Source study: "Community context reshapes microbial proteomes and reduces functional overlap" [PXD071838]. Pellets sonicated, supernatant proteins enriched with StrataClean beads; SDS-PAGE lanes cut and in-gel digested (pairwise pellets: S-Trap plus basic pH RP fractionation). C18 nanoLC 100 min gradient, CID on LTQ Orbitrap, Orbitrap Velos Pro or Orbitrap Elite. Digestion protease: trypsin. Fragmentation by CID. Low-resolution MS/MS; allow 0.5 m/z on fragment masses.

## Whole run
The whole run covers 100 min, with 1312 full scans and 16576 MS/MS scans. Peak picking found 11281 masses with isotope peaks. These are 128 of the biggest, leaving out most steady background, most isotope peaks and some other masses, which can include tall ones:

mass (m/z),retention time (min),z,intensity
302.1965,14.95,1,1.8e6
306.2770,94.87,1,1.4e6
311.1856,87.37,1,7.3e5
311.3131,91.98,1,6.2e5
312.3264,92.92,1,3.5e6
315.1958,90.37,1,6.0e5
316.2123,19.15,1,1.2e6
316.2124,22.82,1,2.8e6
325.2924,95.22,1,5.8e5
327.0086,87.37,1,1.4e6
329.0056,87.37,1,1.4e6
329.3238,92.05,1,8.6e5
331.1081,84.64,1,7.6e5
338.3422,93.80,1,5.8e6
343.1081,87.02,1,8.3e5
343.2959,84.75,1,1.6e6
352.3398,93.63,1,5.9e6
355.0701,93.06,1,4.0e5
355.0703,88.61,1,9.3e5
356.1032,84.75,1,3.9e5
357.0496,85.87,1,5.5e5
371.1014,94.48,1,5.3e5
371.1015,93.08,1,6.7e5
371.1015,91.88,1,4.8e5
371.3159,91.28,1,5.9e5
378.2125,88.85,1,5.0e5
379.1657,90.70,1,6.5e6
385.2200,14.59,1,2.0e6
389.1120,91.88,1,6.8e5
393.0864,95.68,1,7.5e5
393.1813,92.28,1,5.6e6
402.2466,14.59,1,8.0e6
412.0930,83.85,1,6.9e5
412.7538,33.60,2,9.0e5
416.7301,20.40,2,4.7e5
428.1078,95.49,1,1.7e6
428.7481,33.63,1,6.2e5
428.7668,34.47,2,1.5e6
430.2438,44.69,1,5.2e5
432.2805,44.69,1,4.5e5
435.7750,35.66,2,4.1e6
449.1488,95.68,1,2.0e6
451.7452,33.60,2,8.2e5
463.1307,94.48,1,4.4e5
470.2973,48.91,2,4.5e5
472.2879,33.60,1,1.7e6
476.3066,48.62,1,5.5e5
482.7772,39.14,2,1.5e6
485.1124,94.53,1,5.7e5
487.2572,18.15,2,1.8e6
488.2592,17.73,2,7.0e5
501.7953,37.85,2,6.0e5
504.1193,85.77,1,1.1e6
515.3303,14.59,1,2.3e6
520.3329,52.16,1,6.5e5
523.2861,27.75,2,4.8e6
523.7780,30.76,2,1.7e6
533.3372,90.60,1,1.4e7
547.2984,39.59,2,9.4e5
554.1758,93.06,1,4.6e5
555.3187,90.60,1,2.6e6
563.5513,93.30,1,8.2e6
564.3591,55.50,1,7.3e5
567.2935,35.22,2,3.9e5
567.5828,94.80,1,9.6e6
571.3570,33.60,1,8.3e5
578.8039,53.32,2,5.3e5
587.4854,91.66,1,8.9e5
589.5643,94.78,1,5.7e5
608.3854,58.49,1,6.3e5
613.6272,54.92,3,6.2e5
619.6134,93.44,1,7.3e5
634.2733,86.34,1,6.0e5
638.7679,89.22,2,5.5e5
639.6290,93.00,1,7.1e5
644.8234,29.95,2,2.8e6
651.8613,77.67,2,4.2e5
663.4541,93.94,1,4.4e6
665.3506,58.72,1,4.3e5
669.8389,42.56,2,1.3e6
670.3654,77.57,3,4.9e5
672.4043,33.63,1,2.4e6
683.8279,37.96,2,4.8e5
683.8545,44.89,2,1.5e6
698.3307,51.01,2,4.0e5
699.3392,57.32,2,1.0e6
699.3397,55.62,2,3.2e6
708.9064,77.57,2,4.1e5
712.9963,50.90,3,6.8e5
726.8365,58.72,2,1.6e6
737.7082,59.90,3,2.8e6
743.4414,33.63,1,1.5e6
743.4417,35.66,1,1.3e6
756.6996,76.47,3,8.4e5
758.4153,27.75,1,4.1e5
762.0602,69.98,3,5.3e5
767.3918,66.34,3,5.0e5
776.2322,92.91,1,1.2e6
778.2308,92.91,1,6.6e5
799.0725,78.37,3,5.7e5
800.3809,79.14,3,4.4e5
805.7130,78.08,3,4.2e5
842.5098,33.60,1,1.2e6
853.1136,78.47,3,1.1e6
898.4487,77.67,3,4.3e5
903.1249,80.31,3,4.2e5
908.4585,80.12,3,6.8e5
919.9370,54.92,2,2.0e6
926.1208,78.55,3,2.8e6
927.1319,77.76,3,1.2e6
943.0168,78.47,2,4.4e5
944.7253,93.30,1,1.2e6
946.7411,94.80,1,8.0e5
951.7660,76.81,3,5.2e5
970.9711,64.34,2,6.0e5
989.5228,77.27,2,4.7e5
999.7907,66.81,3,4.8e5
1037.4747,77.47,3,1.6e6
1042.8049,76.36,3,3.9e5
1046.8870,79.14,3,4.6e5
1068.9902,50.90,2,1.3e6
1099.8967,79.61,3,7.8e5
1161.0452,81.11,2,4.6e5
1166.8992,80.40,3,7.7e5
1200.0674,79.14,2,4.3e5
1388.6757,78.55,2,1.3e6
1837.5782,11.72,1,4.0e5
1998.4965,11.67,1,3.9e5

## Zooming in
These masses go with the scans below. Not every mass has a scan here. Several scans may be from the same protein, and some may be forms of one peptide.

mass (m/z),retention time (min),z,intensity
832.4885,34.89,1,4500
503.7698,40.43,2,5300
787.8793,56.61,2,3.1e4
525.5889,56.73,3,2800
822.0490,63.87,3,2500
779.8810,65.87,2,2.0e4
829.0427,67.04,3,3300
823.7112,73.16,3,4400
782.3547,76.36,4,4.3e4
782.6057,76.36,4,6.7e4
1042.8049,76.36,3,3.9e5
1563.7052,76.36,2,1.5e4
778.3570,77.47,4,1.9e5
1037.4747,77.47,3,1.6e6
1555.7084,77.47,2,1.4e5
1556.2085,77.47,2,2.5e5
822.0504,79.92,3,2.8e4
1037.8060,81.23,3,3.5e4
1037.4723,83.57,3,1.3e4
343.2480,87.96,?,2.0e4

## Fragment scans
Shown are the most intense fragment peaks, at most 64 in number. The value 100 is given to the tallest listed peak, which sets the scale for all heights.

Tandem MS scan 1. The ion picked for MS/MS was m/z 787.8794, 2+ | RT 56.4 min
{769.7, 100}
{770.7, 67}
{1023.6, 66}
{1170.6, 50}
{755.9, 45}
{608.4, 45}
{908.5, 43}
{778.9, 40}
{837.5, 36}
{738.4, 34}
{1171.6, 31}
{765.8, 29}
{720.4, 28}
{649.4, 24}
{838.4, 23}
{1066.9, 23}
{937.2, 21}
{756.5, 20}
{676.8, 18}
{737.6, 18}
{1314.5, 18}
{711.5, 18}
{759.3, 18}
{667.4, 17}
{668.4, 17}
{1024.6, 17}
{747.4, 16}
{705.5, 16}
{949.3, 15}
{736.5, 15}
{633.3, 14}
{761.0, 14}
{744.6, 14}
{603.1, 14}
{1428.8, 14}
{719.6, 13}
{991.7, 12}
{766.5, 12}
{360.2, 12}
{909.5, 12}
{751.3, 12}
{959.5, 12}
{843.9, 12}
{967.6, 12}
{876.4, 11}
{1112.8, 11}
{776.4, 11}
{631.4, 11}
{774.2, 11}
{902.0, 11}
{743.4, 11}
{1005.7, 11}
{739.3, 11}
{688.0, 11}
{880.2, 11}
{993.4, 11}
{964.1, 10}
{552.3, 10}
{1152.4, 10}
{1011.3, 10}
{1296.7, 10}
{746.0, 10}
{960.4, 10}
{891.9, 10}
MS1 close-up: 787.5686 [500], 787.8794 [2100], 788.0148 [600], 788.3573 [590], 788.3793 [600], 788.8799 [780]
Leading candidate: FGSLFDATQTM[Oxidation]VNK
Match confidence: confident, 99%
Protein: Glyceraldehyde-3-phosphate dehydrogenase (SAMN02745229_03712, A0A1M6EF42, Butyrivibrio fibrisolvens)
Peak identities:
y3 360.2
y5 608.4
y6 736.5
y7 837.5
y8 908.5
y9 1023.6
y10 1170.6
b5 552.3
b6 667.4
b7 738.4
b9 967.6
b13 1428.8
b6-18 649.4
b7-18 720.4
b12-18 1296.7
precursor-18^2 778.9
b7 M+1 739.3
y7 M+1 838.4
y8 M+1 909.5
y9 M+1 1024.6
y10 M+1 1171.6

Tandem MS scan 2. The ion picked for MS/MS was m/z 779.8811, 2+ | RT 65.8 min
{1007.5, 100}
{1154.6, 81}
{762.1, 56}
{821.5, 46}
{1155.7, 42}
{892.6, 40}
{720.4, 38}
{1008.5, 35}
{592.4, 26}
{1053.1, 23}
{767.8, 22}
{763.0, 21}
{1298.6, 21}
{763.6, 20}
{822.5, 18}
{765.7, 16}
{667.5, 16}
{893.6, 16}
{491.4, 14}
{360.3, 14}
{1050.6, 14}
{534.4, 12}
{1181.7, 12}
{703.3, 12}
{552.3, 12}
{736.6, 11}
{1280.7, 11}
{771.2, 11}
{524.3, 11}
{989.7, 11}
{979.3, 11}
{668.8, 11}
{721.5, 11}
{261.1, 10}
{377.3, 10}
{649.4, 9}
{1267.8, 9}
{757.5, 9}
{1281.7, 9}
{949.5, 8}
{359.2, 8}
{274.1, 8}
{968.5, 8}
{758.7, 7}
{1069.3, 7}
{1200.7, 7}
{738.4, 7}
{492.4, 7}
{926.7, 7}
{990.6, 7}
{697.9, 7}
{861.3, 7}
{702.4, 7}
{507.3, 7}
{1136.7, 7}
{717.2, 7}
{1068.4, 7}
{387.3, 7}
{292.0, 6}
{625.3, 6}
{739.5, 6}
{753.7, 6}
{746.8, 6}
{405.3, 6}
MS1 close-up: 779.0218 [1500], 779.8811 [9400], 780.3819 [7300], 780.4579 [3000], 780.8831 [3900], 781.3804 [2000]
Compared with scan 1, this peptide measures about 16.00 Da lighter. Shared peaks include scan 1's b5, b6, b7 and y3. Shifted by that mass: scan 1's y5 to 592.4, y6 to 720.4, y7 to 821.5, y8 to 892.6, y9 to 1007.5.
Leading candidate: FGSLFDATQTMVNK
Match confidence: confident, 99%
Protein: Glyceraldehyde-3-phosphate dehydrogenase (SAMN02745229_03712, A0A1M6EF42, Butyrivibrio fibrisolvens)
Peak identities:
y2 261.1
y3 360.3
y4 491.4
y5 592.4
y6 720.4
y7 821.5
y8 892.6
y9 1007.5
y10 1154.6
y11 1267.8
b3 292.0
b4 405.3
b5 552.3
b6 667.5
b7 738.4
b12 1298.6
y6-18 702.4
y6-17 703.3
y10-18 1136.7
y11-18^2 625.3
b3-18 274.1
b4-18 387.3
b5-18 534.4
b6-18 649.4
b9-18 949.5
b10-18 1050.6
b12-18 1280.7
a4 377.3
a5 524.3
precursor-18^2 771.2
y6 M+1 721.5
y7 M+1 822.5
y8 M+1 893.6
y9 M+1 1008.5
y10 M+1 1155.7
b12-18 M+1 1281.7

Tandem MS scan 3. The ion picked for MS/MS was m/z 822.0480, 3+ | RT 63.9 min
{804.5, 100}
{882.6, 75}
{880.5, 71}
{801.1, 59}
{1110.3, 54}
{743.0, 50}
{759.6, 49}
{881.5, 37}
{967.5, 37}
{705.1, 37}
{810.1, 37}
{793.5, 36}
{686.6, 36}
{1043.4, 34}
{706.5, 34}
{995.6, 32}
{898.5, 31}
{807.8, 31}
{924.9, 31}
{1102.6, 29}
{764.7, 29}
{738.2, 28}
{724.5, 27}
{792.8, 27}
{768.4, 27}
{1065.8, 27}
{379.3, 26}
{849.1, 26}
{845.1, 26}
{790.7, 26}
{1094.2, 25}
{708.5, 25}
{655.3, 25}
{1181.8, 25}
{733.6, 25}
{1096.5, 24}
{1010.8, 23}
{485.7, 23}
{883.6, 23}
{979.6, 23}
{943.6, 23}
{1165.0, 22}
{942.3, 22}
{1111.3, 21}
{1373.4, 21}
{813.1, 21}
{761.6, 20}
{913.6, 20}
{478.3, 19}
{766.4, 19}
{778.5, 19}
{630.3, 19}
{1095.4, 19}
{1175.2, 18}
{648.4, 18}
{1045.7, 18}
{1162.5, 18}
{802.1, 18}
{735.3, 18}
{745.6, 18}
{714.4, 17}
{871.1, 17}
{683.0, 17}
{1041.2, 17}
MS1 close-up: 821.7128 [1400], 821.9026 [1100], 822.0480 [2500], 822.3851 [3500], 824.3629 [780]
Leading candidate: AAATESFGYN[Deamidated]TEEIVSSDIVGM[Oxidation]R
Match confidence: leaning, 65%
Also possible: AAATESFGYNTEEIVSSDIVGM[Oxidation]R isolated at M+1 (doubtful, 10%); none of these (doubtful, 25%)
A deamidated peptide is hard to tell from a heavier isotope of the unmodified one.
Protein: Glyceraldehyde-3-phosphate dehydrogenase (SAMN02745229_03712, A0A1M6EF42, Butyrivibrio fibrisolvens), if the peptide is right
Peak identities for the leading candidate:
y3 379.3
y4 478.3
y6 706.5
y7 793.5
y8 880.5
y9 979.6
y17^2 967.5
b8 735.3
b9 898.5
b13^2 686.6
b15^2 792.8
b20^2 1043.4
b10-18 995.6
b11-18 1096.5
b17-18^2 871.1
y8 M+1 881.5

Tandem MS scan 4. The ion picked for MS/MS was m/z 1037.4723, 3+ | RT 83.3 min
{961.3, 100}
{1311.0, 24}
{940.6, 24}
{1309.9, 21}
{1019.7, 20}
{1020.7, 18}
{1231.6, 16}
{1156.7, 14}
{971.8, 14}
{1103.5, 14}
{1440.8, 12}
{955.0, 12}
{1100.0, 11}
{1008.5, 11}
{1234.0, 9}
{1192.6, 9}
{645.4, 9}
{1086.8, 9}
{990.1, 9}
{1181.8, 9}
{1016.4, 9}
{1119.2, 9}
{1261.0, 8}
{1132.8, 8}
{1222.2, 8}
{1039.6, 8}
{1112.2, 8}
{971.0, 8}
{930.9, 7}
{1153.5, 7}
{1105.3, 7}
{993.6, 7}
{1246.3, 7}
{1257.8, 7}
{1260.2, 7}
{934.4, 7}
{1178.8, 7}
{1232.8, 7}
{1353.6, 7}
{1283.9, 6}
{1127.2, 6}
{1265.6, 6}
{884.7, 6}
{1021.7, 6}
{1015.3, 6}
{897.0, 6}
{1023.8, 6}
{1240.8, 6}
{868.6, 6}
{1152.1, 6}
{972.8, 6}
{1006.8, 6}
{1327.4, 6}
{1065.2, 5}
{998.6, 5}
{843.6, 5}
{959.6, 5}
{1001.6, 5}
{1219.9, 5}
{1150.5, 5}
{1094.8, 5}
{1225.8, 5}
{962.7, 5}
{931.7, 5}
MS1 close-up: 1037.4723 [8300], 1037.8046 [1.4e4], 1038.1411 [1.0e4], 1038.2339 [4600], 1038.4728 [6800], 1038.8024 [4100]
Leading candidate: VADDLYEVQVVSWYDNENSYTSQMVR
Match confidence: fairly confident, 90%
Protein: Glyceraldehyde-3-phosphate dehydrogenase (SAMN02745229_03712, A0A1M6EF42, Butyrivibrio fibrisolvens)
Peak identities:
y7 884.7
y8 971.8
y16^2 990.1
y17^2 1039.6
b10 1132.8
b11 1231.6
b21^2 1246.3
y8 M+1 972.8
b11 M+1 1232.8

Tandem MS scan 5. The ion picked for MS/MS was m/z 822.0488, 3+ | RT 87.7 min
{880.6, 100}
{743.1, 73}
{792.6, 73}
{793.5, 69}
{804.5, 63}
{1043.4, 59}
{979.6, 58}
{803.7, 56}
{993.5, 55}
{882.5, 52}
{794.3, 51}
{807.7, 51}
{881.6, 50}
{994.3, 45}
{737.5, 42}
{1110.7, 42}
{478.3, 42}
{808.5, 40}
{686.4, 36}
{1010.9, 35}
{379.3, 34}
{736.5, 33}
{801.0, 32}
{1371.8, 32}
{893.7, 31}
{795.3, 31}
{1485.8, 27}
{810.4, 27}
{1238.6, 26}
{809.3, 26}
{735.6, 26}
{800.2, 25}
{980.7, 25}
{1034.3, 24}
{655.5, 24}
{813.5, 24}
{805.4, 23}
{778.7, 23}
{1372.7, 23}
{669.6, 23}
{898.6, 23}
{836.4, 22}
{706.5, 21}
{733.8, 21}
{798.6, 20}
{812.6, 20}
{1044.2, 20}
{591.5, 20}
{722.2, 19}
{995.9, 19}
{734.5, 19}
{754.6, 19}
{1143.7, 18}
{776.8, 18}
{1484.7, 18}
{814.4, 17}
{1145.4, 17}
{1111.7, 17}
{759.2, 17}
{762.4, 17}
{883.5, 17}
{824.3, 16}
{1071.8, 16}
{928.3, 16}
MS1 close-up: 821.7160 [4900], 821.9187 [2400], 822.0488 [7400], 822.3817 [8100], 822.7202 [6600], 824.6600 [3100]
Leading candidate: AAATESFGYNTEEIVSSDIVGM[Oxidation]R isolated at M+1
Match confidence: tentative, 50%
Also possible: AAATESFGYN[Deamidated]TEEIVSSDIVGM[Oxidation]R (doubtful, 35%); none of these (doubtful, 15%)
A deamidated peptide is hard to tell from a heavier isotope of the unmodified one.
Protein: Glyceraldehyde-3-phosphate dehydrogenase (SAMN02745229_03712, A0A1M6EF42, Butyrivibrio fibrisolvens)
Peak identities for the leading candidate:
y3 379.3
y4 478.3
y5 591.5
y6 706.5
y7 793.5
y8 880.6
y9 979.6
y16^2 893.7
y18^2 1010.9
b9 898.6
b13 1371.8
b13^2 686.4
b14 1484.7
b14^2 743.1
b15^2 792.6
b19^2 993.5
b20^2 1043.4
b21^2 1071.8
b22^2 1145.4
y8 M+1 881.6
y9 M+1 980.7
b13 M+1 1372.7

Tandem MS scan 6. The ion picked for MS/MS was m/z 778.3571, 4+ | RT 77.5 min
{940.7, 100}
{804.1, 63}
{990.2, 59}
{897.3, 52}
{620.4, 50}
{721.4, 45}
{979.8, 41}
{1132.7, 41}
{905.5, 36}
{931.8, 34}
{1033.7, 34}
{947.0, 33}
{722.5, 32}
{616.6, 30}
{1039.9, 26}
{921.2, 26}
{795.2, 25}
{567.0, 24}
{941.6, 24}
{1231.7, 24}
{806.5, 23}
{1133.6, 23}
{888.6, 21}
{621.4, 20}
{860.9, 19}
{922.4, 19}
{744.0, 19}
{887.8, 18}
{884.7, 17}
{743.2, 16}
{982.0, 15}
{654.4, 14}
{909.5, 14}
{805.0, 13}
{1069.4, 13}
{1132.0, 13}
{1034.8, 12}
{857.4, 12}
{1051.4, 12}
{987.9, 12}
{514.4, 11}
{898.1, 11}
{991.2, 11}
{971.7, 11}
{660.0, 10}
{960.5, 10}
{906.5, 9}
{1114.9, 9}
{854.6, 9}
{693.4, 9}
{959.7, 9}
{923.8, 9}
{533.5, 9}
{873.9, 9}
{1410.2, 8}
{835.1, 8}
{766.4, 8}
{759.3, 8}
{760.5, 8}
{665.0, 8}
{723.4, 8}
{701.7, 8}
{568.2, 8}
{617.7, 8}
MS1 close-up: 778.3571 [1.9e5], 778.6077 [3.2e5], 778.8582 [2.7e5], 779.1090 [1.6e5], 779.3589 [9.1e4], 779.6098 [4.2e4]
The same neutral mass as scan 4, in a different charge state, but 6 min earlier. Shared peaks include that scan's b10, b11, y7, y8, y16^2 and y17^2.
Leading candidate: VADDLYEVQVVSWYDNENSYTSQMVR
Match confidence: confident, 99%
Protein: Glyceraldehyde-3-phosphate dehydrogenase (SAMN02745229_03712, A0A1M6EF42, Butyrivibrio fibrisolvens)
Peak identities:
y4 533.5
y5 620.4
y6 721.4
y7 884.7
y8 971.7
y11^2 665.0
y13^2 804.1
y14^2 897.3
y15^2 940.7
y16^2 990.2
y17^2 1039.9
b5 514.4
b7 806.5
b8 905.5
b9 1033.7
b10 1132.7
b11 1231.7
b13-18^2 744.0
b24-18^2 1410.2
y5 M+1 621.4
b8 M+1 906.5
b9 M+1 1034.8
b10 M+1 1133.6

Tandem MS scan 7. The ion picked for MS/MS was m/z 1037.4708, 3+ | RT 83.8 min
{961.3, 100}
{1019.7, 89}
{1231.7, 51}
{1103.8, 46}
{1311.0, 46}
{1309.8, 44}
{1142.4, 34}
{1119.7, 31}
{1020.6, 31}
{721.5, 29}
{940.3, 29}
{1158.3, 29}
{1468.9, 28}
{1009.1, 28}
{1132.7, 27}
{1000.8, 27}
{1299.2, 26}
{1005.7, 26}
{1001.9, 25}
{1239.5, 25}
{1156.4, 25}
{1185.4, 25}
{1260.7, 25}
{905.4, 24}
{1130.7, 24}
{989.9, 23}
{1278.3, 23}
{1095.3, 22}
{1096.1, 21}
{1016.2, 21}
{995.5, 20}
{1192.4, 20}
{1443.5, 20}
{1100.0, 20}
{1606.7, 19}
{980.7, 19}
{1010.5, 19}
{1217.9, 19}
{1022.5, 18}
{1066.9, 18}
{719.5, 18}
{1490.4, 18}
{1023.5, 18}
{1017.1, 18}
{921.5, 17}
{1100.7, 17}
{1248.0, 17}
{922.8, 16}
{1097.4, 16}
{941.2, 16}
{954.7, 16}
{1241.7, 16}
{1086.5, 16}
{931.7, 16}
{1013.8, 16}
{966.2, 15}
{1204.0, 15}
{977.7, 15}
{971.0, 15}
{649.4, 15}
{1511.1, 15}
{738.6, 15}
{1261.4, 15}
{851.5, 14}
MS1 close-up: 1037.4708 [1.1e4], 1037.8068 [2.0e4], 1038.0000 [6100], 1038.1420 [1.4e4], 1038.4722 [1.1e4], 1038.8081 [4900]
The same precursor as scan 4 and at about the same time. Shared peaks include that scan's b10, b11 and y16^2.
Leading candidate: VADDLYEVQVVSWYDNENSYTSQMVR
Match confidence: fairly confident, 90%
Protein: Glyceraldehyde-3-phosphate dehydrogenase (SAMN02745229_03712, A0A1M6EF42, Butyrivibrio fibrisolvens)
Peak identities:
y6 721.5
y12 1443.5
y13 1606.7
y16^2 989.9
y18^2 1103.8
y20^2 1217.9
y21^2 1299.2
b8 905.4
b10 1132.7
b11 1231.7
b17^2 1013.8
b25^2 1468.9
y15^2 or b16-18^2 940.3

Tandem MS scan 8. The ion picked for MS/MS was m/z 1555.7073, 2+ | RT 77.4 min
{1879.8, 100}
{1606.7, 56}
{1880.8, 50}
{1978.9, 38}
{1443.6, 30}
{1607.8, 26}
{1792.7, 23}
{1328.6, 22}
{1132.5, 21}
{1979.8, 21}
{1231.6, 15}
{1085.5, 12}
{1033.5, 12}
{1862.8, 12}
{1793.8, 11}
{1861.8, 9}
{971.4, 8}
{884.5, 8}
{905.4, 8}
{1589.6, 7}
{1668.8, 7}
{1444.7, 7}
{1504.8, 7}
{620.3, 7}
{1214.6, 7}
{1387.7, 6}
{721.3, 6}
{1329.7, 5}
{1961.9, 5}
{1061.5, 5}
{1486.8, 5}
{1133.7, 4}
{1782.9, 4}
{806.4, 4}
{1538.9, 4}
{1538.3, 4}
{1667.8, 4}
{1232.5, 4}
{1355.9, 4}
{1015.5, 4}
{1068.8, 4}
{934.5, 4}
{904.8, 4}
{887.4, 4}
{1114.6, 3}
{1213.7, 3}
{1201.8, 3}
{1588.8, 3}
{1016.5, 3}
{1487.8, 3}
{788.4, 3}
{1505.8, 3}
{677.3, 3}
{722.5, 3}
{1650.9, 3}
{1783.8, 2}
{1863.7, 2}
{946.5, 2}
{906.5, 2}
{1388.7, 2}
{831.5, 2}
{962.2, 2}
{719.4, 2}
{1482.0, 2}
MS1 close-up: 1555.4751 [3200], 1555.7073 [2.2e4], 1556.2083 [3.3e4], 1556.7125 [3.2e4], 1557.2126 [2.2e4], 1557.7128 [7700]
The same neutral mass as scan 6, at another charge and at about the same time. Recurring here: that scan's b8, b9, b10, b11, y5, y6, y7 and y8.
Leading candidate: VADDLYEVQVVSWYDNENSYTSQMVR
Match confidence: confident, 99%
Protein: Glyceraldehyde-3-phosphate dehydrogenase (SAMN02745229_03712, A0A1M6EF42, Butyrivibrio fibrisolvens)
Peak identities:
y5 620.3
y6 721.3
y7 884.5
y8 971.4
y9 1085.5
y11 1328.6
y12 1443.6
y13 1606.7
y14 1792.7
y15 1879.8
y16 1978.9
b6 677.3
b7 806.4
b8 905.4
b9 1033.5
b10 1132.5
b11 1231.6
b13 1504.8
b14 1667.8
b15 1782.9
y13-18 1588.8
y13-17 1589.6
y15-18 1861.8
y15-17 1862.8
y16-17 1961.9
b7-18 788.4
b8-18 887.4
b9-18 1015.5
b10-18 1114.6
b11-18 1213.7
b13-18 1486.8
b14-17 1650.9
b8 M+1 906.5
b10 M+1 1133.7
b11 M+1 1232.5
y11 M+1 1329.7
y12 M+1 1444.7
b13 M+1 1505.8
y13 M+1 1607.8
b15 M+1 1783.8
y14 M+1 1793.8
y15-17 M+1 1863.7
y15 M+1 1880.8
y16 M+1 1979.8

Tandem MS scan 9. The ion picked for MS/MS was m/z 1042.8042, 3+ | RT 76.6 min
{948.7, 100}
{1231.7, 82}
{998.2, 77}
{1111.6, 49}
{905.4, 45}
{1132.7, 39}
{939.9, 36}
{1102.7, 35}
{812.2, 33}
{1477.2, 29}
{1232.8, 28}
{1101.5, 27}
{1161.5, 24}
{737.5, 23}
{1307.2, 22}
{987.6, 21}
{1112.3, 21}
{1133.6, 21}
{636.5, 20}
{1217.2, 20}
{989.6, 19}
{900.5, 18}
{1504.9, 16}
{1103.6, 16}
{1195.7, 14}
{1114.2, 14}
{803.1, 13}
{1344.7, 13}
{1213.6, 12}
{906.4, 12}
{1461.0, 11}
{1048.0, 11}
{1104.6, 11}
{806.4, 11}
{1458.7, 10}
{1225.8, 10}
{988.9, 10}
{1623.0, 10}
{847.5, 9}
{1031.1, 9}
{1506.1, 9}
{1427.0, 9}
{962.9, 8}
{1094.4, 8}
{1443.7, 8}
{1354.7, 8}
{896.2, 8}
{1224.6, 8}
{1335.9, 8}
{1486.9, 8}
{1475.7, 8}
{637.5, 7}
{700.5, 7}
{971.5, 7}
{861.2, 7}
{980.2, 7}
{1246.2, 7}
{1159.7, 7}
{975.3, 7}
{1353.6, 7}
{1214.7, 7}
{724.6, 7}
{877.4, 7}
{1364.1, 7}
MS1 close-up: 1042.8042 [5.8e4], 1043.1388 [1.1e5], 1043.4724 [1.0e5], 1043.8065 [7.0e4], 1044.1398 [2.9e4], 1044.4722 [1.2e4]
Relative to scan 8, the neutral mass is about 15.99 Da heavier. Shared peaks include that scan's b7, b10, b11 and b13. Moved by the same mass: scan 8's y5 to 636.5, y6 to 737.5, y7 to 900.5, y8 to 987.6, y9 to 1101.5.
Leading candidate: VADDLYEVQVVSWYDNENSYTSQM[Oxidation]VR
Match confidence: confident, 99%
Protein: Glyceraldehyde-3-phosphate dehydrogenase (SAMN02745229_03712, A0A1M6EF42, Butyrivibrio fibrisolvens)
Peak identities:
y5 636.5
y6 737.5
y7 900.5
y8 987.6
y9 1101.5
y11 1344.7
y13^2 812.2
y15^2 948.7
y16^2 998.2
y18^2 1111.6
y19^2 1161.5
y20^2 1225.8
y21^2 1307.2
b7 806.4
b10 1132.7
b11 1231.7
b13 1504.9
b19^2 1114.2
b20^2 1195.7
b21^2 1246.2
b23^2 1353.6
y13-18^2 803.1
y14-18^2 896.2
y18-18^2 1102.7
y22-18^2 1354.7
b13-18 1486.9
y14^2 or b8 905.4
y10-17 or b11-18 1213.6
y5 M+1 637.5
b10 M+1 1133.6
b11 M+1 1232.8

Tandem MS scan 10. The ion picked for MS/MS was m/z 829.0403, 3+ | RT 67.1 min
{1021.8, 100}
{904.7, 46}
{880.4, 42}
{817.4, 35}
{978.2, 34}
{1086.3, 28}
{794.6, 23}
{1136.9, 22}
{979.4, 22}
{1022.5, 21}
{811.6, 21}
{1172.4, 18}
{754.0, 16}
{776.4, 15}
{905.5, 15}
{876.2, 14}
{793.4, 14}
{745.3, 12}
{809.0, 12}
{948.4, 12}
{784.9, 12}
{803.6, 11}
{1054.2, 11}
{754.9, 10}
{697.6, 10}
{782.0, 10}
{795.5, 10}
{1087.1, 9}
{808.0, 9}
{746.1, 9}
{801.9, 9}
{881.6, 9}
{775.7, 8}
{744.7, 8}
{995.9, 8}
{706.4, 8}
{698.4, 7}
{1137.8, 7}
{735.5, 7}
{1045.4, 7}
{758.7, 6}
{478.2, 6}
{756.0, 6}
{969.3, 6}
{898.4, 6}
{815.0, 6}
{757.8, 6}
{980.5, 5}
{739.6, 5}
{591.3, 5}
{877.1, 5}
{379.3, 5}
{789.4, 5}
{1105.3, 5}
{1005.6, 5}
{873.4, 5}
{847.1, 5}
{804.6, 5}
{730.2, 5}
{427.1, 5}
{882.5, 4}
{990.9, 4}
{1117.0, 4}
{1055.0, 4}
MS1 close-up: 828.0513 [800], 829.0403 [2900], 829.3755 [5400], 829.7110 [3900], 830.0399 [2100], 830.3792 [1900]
Leading candidate: AAATESFGYNTEEIVSSDIVGM[Oxidation]R and a sodium ion in place of a proton (+21.982 Da), position not fixed by the fragments
Match confidence: fairly confident, 90%
Protein: Glyceraldehyde-3-phosphate dehydrogenase (SAMN02745229_03712, A0A1M6EF42, Butyrivibrio fibrisolvens)
Peak identities:
y3 379.3
y4 478.2
y5 591.3
y6 706.4
y7 793.4
y8 880.4
y15^2 876.2
y16^2 904.7
y17^2 978.2
y18^2 1021.8
y19^2 1086.3
y20^2 1136.9
y21^2 1172.4
b9 898.4
b13^2 697.6
b14^2 754.0
b15^2 803.6
b16^2 847.1
b18^2 948.4
b20^2 1054.2
y7-17 776.4
y14^2 or b15-18^2 794.6
y8 M+1 881.6

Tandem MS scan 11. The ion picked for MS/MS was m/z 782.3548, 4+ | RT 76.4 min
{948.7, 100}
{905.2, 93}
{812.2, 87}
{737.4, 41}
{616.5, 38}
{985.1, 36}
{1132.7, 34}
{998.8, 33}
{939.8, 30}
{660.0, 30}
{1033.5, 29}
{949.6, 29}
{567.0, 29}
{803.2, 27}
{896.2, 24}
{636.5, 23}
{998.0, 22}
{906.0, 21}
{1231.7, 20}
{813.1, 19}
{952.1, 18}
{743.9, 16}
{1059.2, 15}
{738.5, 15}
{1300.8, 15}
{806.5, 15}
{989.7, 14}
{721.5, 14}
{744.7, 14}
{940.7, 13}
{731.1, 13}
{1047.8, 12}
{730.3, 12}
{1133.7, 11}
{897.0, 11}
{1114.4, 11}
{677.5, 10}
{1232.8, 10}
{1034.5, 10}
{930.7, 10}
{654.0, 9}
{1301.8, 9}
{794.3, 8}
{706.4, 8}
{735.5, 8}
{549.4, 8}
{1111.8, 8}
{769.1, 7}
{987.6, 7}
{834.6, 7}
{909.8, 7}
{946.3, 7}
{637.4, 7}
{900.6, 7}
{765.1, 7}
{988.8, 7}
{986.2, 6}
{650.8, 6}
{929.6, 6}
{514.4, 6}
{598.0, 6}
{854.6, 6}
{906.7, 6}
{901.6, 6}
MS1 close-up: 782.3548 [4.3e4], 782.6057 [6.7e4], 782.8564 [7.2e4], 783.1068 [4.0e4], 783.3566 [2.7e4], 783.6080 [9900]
The same neutral mass as scan 9, at another charge and at about the same time. Recurring here: scan 9's y5, y6, y7, y8, y13^2, y15^2, y16^2 and y18^2.
Leading candidate: VADDLYEVQVVSWYDNENSYTSQM[Oxidation]VR
Match confidence: confident, 99%
Protein: Glyceraldehyde-3-phosphate dehydrogenase (SAMN02745229_03712, A0A1M6EF42, Butyrivibrio fibrisolvens)
Peak identities:
y4 549.4
y5 636.5
y6 737.4
y7 900.6
y8 987.6
y13^2 812.2
y14^2 905.2
y15^2 948.7
y16^2 998.0
y17^2 1047.8
y18^2 1111.8
b5 514.4
b6 677.5
b7 806.5
b9 1033.5
b10 1132.7
b11 1231.7
b14^2 834.6
b19^2 1114.4
b13-18^2 743.9
y5 M+1 637.4
y6 M+1 738.5
b9 M+1 1034.5
b10 M+1 1133.7
b11 M+1 1232.8

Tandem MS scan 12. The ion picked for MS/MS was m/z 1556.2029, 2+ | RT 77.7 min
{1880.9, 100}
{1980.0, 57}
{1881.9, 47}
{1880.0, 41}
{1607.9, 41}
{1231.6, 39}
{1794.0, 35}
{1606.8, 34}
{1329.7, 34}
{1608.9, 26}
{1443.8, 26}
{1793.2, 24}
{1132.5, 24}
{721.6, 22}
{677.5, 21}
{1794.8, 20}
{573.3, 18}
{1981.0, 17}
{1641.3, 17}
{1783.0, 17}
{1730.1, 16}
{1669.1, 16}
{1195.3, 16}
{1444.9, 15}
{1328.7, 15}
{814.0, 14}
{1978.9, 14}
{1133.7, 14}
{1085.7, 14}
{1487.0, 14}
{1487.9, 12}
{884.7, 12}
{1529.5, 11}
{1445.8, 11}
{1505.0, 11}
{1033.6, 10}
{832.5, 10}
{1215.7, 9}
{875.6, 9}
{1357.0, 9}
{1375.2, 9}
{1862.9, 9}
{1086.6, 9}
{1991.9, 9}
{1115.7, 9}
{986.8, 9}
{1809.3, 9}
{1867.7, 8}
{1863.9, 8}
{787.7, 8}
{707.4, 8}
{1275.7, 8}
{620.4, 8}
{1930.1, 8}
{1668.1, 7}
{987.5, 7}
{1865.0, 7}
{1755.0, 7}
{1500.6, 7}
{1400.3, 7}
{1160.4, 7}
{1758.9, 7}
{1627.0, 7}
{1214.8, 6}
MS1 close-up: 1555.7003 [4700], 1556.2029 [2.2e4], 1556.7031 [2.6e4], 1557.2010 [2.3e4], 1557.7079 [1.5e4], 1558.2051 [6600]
Leading candidate: VADDLYEVQVVSWYDNEN[Deamidated]SYTSQMVR
Match confidence: tentative, 45%
Also possible: VADDLYEVQVVSWYDN[Deamidated]ENSYTSQMVR (doubtful, 35%); VADDLYEVQVVSWYDNENSYTSQMVR isolated at M+1 (doubtful, 10%)
A deamidated peptide is hard to tell from a heavier isotope of the unmodified one.
Protein: Glyceraldehyde-3-phosphate dehydrogenase (SAMN02745229_03712, A0A1M6EF42, Butyrivibrio fibrisolvens)
Peak identities for the leading candidate:
y5 620.4
y6 721.6
y7 884.7
y10 1215.7
y11 1329.7
y13 1607.9
y14 1794.0
y15 1880.9
y16 1980.0
b6 677.5
b9 1033.6
b10 1132.5
b11 1231.6
b13 1505.0
b14 1668.1
b15 1783.0
y15-18 1862.9
b10-17 1115.7
b11-17 1214.8
b13-18 1487.0
b16-17 1880.0
a15 1755.0
y13 M+1 1608.9
y14 M+1 1794.8
y15 M+1 1881.9
y16 M+1 1981.0

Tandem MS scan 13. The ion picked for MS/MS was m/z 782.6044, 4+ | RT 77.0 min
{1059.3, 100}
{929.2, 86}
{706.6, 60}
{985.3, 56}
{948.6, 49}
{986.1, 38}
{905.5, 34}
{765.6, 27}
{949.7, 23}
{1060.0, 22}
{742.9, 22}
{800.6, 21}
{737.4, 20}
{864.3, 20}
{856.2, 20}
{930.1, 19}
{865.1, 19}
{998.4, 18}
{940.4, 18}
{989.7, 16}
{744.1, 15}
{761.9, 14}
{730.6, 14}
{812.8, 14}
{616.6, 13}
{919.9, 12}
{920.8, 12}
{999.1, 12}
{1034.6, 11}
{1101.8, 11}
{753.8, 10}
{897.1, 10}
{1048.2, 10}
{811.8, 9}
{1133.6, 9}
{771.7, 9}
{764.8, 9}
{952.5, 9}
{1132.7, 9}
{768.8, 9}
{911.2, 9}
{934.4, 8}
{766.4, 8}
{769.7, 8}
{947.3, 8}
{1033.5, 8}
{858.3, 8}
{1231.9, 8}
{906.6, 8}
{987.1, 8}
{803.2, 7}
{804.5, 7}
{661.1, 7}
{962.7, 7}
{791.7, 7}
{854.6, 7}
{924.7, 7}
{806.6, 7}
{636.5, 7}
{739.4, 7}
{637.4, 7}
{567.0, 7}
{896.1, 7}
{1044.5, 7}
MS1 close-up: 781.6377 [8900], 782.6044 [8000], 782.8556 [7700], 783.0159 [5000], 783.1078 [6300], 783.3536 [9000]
Leading candidate: VADDLYEVQVVSWYDNENSYTSQM[Oxidation]VR isolated at M+1
Match confidence: leaning, 65%
Also possible: VADDLYEVQVVSWYDN[Deamidated]ENSYTSQM[Oxidation]VR (doubtful, 10%); none of these (doubtful, 25%)
Protein: Glyceraldehyde-3-phosphate dehydrogenase (SAMN02745229_03712, A0A1M6EF42, Butyrivibrio fibrisolvens), if the peptide is right
Peak identities for the leading candidate:
y5 636.5
y6 737.4
y13^2 811.8
y15^2 948.6
y16^2 998.4
b9 1033.5
b10 1132.7

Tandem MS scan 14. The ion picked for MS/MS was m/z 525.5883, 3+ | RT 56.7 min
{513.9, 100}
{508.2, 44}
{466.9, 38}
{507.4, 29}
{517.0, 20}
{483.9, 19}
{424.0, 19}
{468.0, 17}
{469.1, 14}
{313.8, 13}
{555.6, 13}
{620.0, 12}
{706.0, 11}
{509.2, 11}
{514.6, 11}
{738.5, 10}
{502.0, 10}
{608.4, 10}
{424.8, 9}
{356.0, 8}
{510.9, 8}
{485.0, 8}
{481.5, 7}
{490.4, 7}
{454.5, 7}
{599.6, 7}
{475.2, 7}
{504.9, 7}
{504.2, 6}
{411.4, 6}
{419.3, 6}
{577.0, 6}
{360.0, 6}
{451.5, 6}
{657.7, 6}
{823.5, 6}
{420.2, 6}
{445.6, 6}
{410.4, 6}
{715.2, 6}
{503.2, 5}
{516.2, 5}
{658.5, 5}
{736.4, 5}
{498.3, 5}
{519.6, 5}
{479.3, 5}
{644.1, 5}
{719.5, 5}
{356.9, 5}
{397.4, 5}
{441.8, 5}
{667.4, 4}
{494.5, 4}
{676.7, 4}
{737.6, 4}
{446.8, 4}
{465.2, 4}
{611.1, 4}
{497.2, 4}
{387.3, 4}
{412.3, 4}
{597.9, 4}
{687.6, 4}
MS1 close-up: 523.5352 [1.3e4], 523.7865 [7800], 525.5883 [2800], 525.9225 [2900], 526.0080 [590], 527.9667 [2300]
The same neutral mass as scan 1, at another charge and at about the same time. Recurring here: that scan's b6, b7, y5 and y6.
Leading candidate: FGSLFDATQTM[Oxidation]VNK
Match confidence: fairly confident, 90%
Protein: Glyceraldehyde-3-phosphate dehydrogenase (SAMN02745229_03712, A0A1M6EF42, Butyrivibrio fibrisolvens)
Peak identities:
y4 507.4
y5 608.4
y6 736.4
b6 667.4
b7 738.5

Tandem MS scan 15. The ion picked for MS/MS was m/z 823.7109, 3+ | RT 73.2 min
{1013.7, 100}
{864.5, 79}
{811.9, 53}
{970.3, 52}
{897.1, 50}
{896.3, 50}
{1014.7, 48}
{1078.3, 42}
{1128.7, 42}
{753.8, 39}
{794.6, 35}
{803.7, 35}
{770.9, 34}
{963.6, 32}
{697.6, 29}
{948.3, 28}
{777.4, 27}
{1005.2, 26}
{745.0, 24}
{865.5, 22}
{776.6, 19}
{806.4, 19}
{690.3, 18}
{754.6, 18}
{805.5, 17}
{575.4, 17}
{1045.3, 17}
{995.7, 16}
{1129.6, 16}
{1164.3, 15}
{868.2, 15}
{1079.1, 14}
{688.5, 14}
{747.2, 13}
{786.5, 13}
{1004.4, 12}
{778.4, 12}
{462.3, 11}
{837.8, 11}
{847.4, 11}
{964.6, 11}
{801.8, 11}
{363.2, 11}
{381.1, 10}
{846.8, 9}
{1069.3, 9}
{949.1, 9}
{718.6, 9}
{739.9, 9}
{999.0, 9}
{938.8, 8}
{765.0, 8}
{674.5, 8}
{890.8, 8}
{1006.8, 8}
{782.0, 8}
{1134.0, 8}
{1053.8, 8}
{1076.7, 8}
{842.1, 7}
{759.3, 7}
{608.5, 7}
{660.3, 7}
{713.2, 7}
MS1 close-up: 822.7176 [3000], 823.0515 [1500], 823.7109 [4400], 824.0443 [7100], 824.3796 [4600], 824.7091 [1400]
Against scan 10, this peptide measures about 15.99 Da lighter. The peaks in common include that scan's b13^2, b14^2, b15^2, b16^2, b18^2 and b20^2. Moved by the same mass: that scan's y3 to 363.2, y4 to 462.3, y5 to 575.4, y6 to 690.3, y7 to 777.4.
Leading candidate: AAATESFGYNTEEIVSSDIVGMR + a sodium ion in place of a proton (+21.982 Da) (site open)
Match confidence: fairly confident, 90%
Protein: Glyceraldehyde-3-phosphate dehydrogenase (SAMN02745229_03712, A0A1M6EF42, Butyrivibrio fibrisolvens)
Peak identities:
y3 363.2
y4 462.3
y5 575.4
y6 690.3
y7 777.4
y8 864.5
y9 963.6
y10 1076.7
y14^2 786.5
y15^2 868.2
y16^2 896.3
y17^2 970.3
y18^2 1013.7
y19^2 1078.3
y20^2 1128.7
y21^2 1164.3
b13^2 697.6
b14^2 753.8
b15^2 803.7
b16^2 846.8
b17^2 890.8
b18^2 948.3
b20^2 1053.8
y7-18 759.3
b7-18 660.3
b13-18^2 688.5
b14-18^2 745.0
b15-18^2 794.6
y7 M+1 778.4
y8 M+1 865.5
y9 M+1 964.6

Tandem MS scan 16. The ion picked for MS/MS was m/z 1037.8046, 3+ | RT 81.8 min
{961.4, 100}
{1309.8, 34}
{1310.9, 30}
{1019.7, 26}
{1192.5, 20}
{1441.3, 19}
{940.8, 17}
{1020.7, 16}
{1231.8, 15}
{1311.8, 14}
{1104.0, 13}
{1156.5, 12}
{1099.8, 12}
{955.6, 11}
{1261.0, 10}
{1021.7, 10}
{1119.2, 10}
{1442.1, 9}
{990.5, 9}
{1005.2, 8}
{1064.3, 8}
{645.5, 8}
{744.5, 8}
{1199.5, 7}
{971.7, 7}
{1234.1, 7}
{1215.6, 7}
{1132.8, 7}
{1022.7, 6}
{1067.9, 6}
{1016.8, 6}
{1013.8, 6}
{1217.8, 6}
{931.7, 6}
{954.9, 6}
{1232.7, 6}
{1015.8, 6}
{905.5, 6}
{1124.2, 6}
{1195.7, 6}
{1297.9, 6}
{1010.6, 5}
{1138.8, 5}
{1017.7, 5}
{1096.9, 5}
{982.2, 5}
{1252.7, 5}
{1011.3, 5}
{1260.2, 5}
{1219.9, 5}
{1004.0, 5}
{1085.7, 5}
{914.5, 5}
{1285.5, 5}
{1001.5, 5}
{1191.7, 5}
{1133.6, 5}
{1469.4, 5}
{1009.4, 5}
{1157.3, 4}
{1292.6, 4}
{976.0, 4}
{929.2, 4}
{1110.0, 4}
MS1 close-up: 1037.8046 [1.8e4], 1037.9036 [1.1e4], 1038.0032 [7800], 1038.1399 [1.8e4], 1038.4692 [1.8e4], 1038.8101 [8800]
Leading candidate: VADDLYEVQVVSWYDN[Deamidated]ENSYTSQMVR
Match confidence: doubtful, 25%
Also possible: VADDLYEVQVVSWYDNEN[Deamidated]SYTSQMVR (doubtful, 10%); none of these (leaning, 65%)
Positional isomers that this scan does not fully resolve.
Protein: Glyceraldehyde-3-phosphate dehydrogenase (SAMN02745229_03712, A0A1M6EF42, Butyrivibrio fibrisolvens), if the peptide is right
Peak identities for the leading candidate:
y9 1085.7
y16^2 990.5
y18^2 1104.0
b8 905.5
b11 1231.8
b17-18^2 1005.2
y15^2 or b16-18^2 940.8
b11 M+1 1232.7

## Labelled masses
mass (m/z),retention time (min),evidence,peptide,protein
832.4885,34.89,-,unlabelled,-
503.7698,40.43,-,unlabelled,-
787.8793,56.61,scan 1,FGSLFDATQTM[Oxidation]VNK,Glyceraldehyde-3-phosphate dehydrogenase (A0A1M6EF42)
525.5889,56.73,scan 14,FGSLFDATQTM[Oxidation]VNK,Glyceraldehyde-3-phosphate dehydrogenase (A0A1M6EF42)
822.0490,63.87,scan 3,AAATESFGYN[Deamidated]TEEIVSSDIVGM[Oxidation]R (uncertain),"Glyceraldehyde-3-phosphate dehydrogenase (A0A1M6EF42), if the peptide is right"
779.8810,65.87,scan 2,FGSLFDATQTMVNK,Glyceraldehyde-3-phosphate dehydrogenase (A0A1M6EF42)
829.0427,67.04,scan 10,AAATESFGYNTEEIVSSDIVGM[Oxidation]R + a sodium ion in place of a proton (+21.982 Da) (site open),Glyceraldehyde-3-phosphate dehydrogenase (A0A1M6EF42)
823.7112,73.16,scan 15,"AAATESFGYNTEEIVSSDIVGMR and a sodium ion in place of a proton (+21.982 Da), position not fixed by the fragments",Glyceraldehyde-3-phosphate dehydrogenase (A0A1M6EF42)
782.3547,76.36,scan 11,VADDLYEVQVVSWYDNENSYTSQM[Oxidation]VR,Glyceraldehyde-3-phosphate dehydrogenase (A0A1M6EF42)
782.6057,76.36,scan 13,VADDLYEVQVVSWYDNENSYTSQM[Oxidation]VR isolated at M+1 (uncertain),"Glyceraldehyde-3-phosphate dehydrogenase (A0A1M6EF42), if the peptide is right"
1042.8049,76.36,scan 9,VADDLYEVQVVSWYDNENSYTSQM[Oxidation]VR,Glyceraldehyde-3-phosphate dehydrogenase (A0A1M6EF42)
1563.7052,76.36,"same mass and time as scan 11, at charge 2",VADDLYEVQVVSWYDNENSYTSQM[Oxidation]VR,Glyceraldehyde-3-phosphate dehydrogenase (A0A1M6EF42)
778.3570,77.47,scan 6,VADDLYEVQVVSWYDNENSYTSQMVR,Glyceraldehyde-3-phosphate dehydrogenase (A0A1M6EF42)
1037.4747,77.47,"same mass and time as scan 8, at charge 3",VADDLYEVQVVSWYDNENSYTSQMVR,Glyceraldehyde-3-phosphate dehydrogenase (A0A1M6EF42)
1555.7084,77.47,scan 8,VADDLYEVQVVSWYDNENSYTSQMVR,Glyceraldehyde-3-phosphate dehydrogenase (A0A1M6EF42)
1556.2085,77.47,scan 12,VADDLYEVQVVSWYDNEN[Deamidated]SYTSQMVR (uncertain),Glyceraldehyde-3-phosphate dehydrogenase (A0A1M6EF42)
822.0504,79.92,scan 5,AAATESFGYNTEEIVSSDIVGM[Oxidation]R isolated at M+1 (uncertain),Glyceraldehyde-3-phosphate dehydrogenase (A0A1M6EF42)
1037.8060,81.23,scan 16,VADDLYEVQVVSWYDN[Deamidated]ENSYTSQMVR (only a guess),"Glyceraldehyde-3-phosphate dehydrogenase (A0A1M6EF42), if the peptide is right"
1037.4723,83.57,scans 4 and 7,VADDLYEVQVVSWYDNENSYTSQMVR,Glyceraldehyde-3-phosphate dehydrogenase (A0A1M6EF42)
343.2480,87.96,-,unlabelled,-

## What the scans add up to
- Scans 1, 2, 4, 5, 6, 7, 8, 9, 10, 11, 12, 14 and 15: 3 peptides of Glyceraldehyde-3-phosphate dehydrogenase (SAMN02745229_03712, A0A1M6EF42, Butyrivibrio fibrisolvens). These scans cover residues 272-334 of its 343 residues. Scans 3, 13 and 16 may belong here too.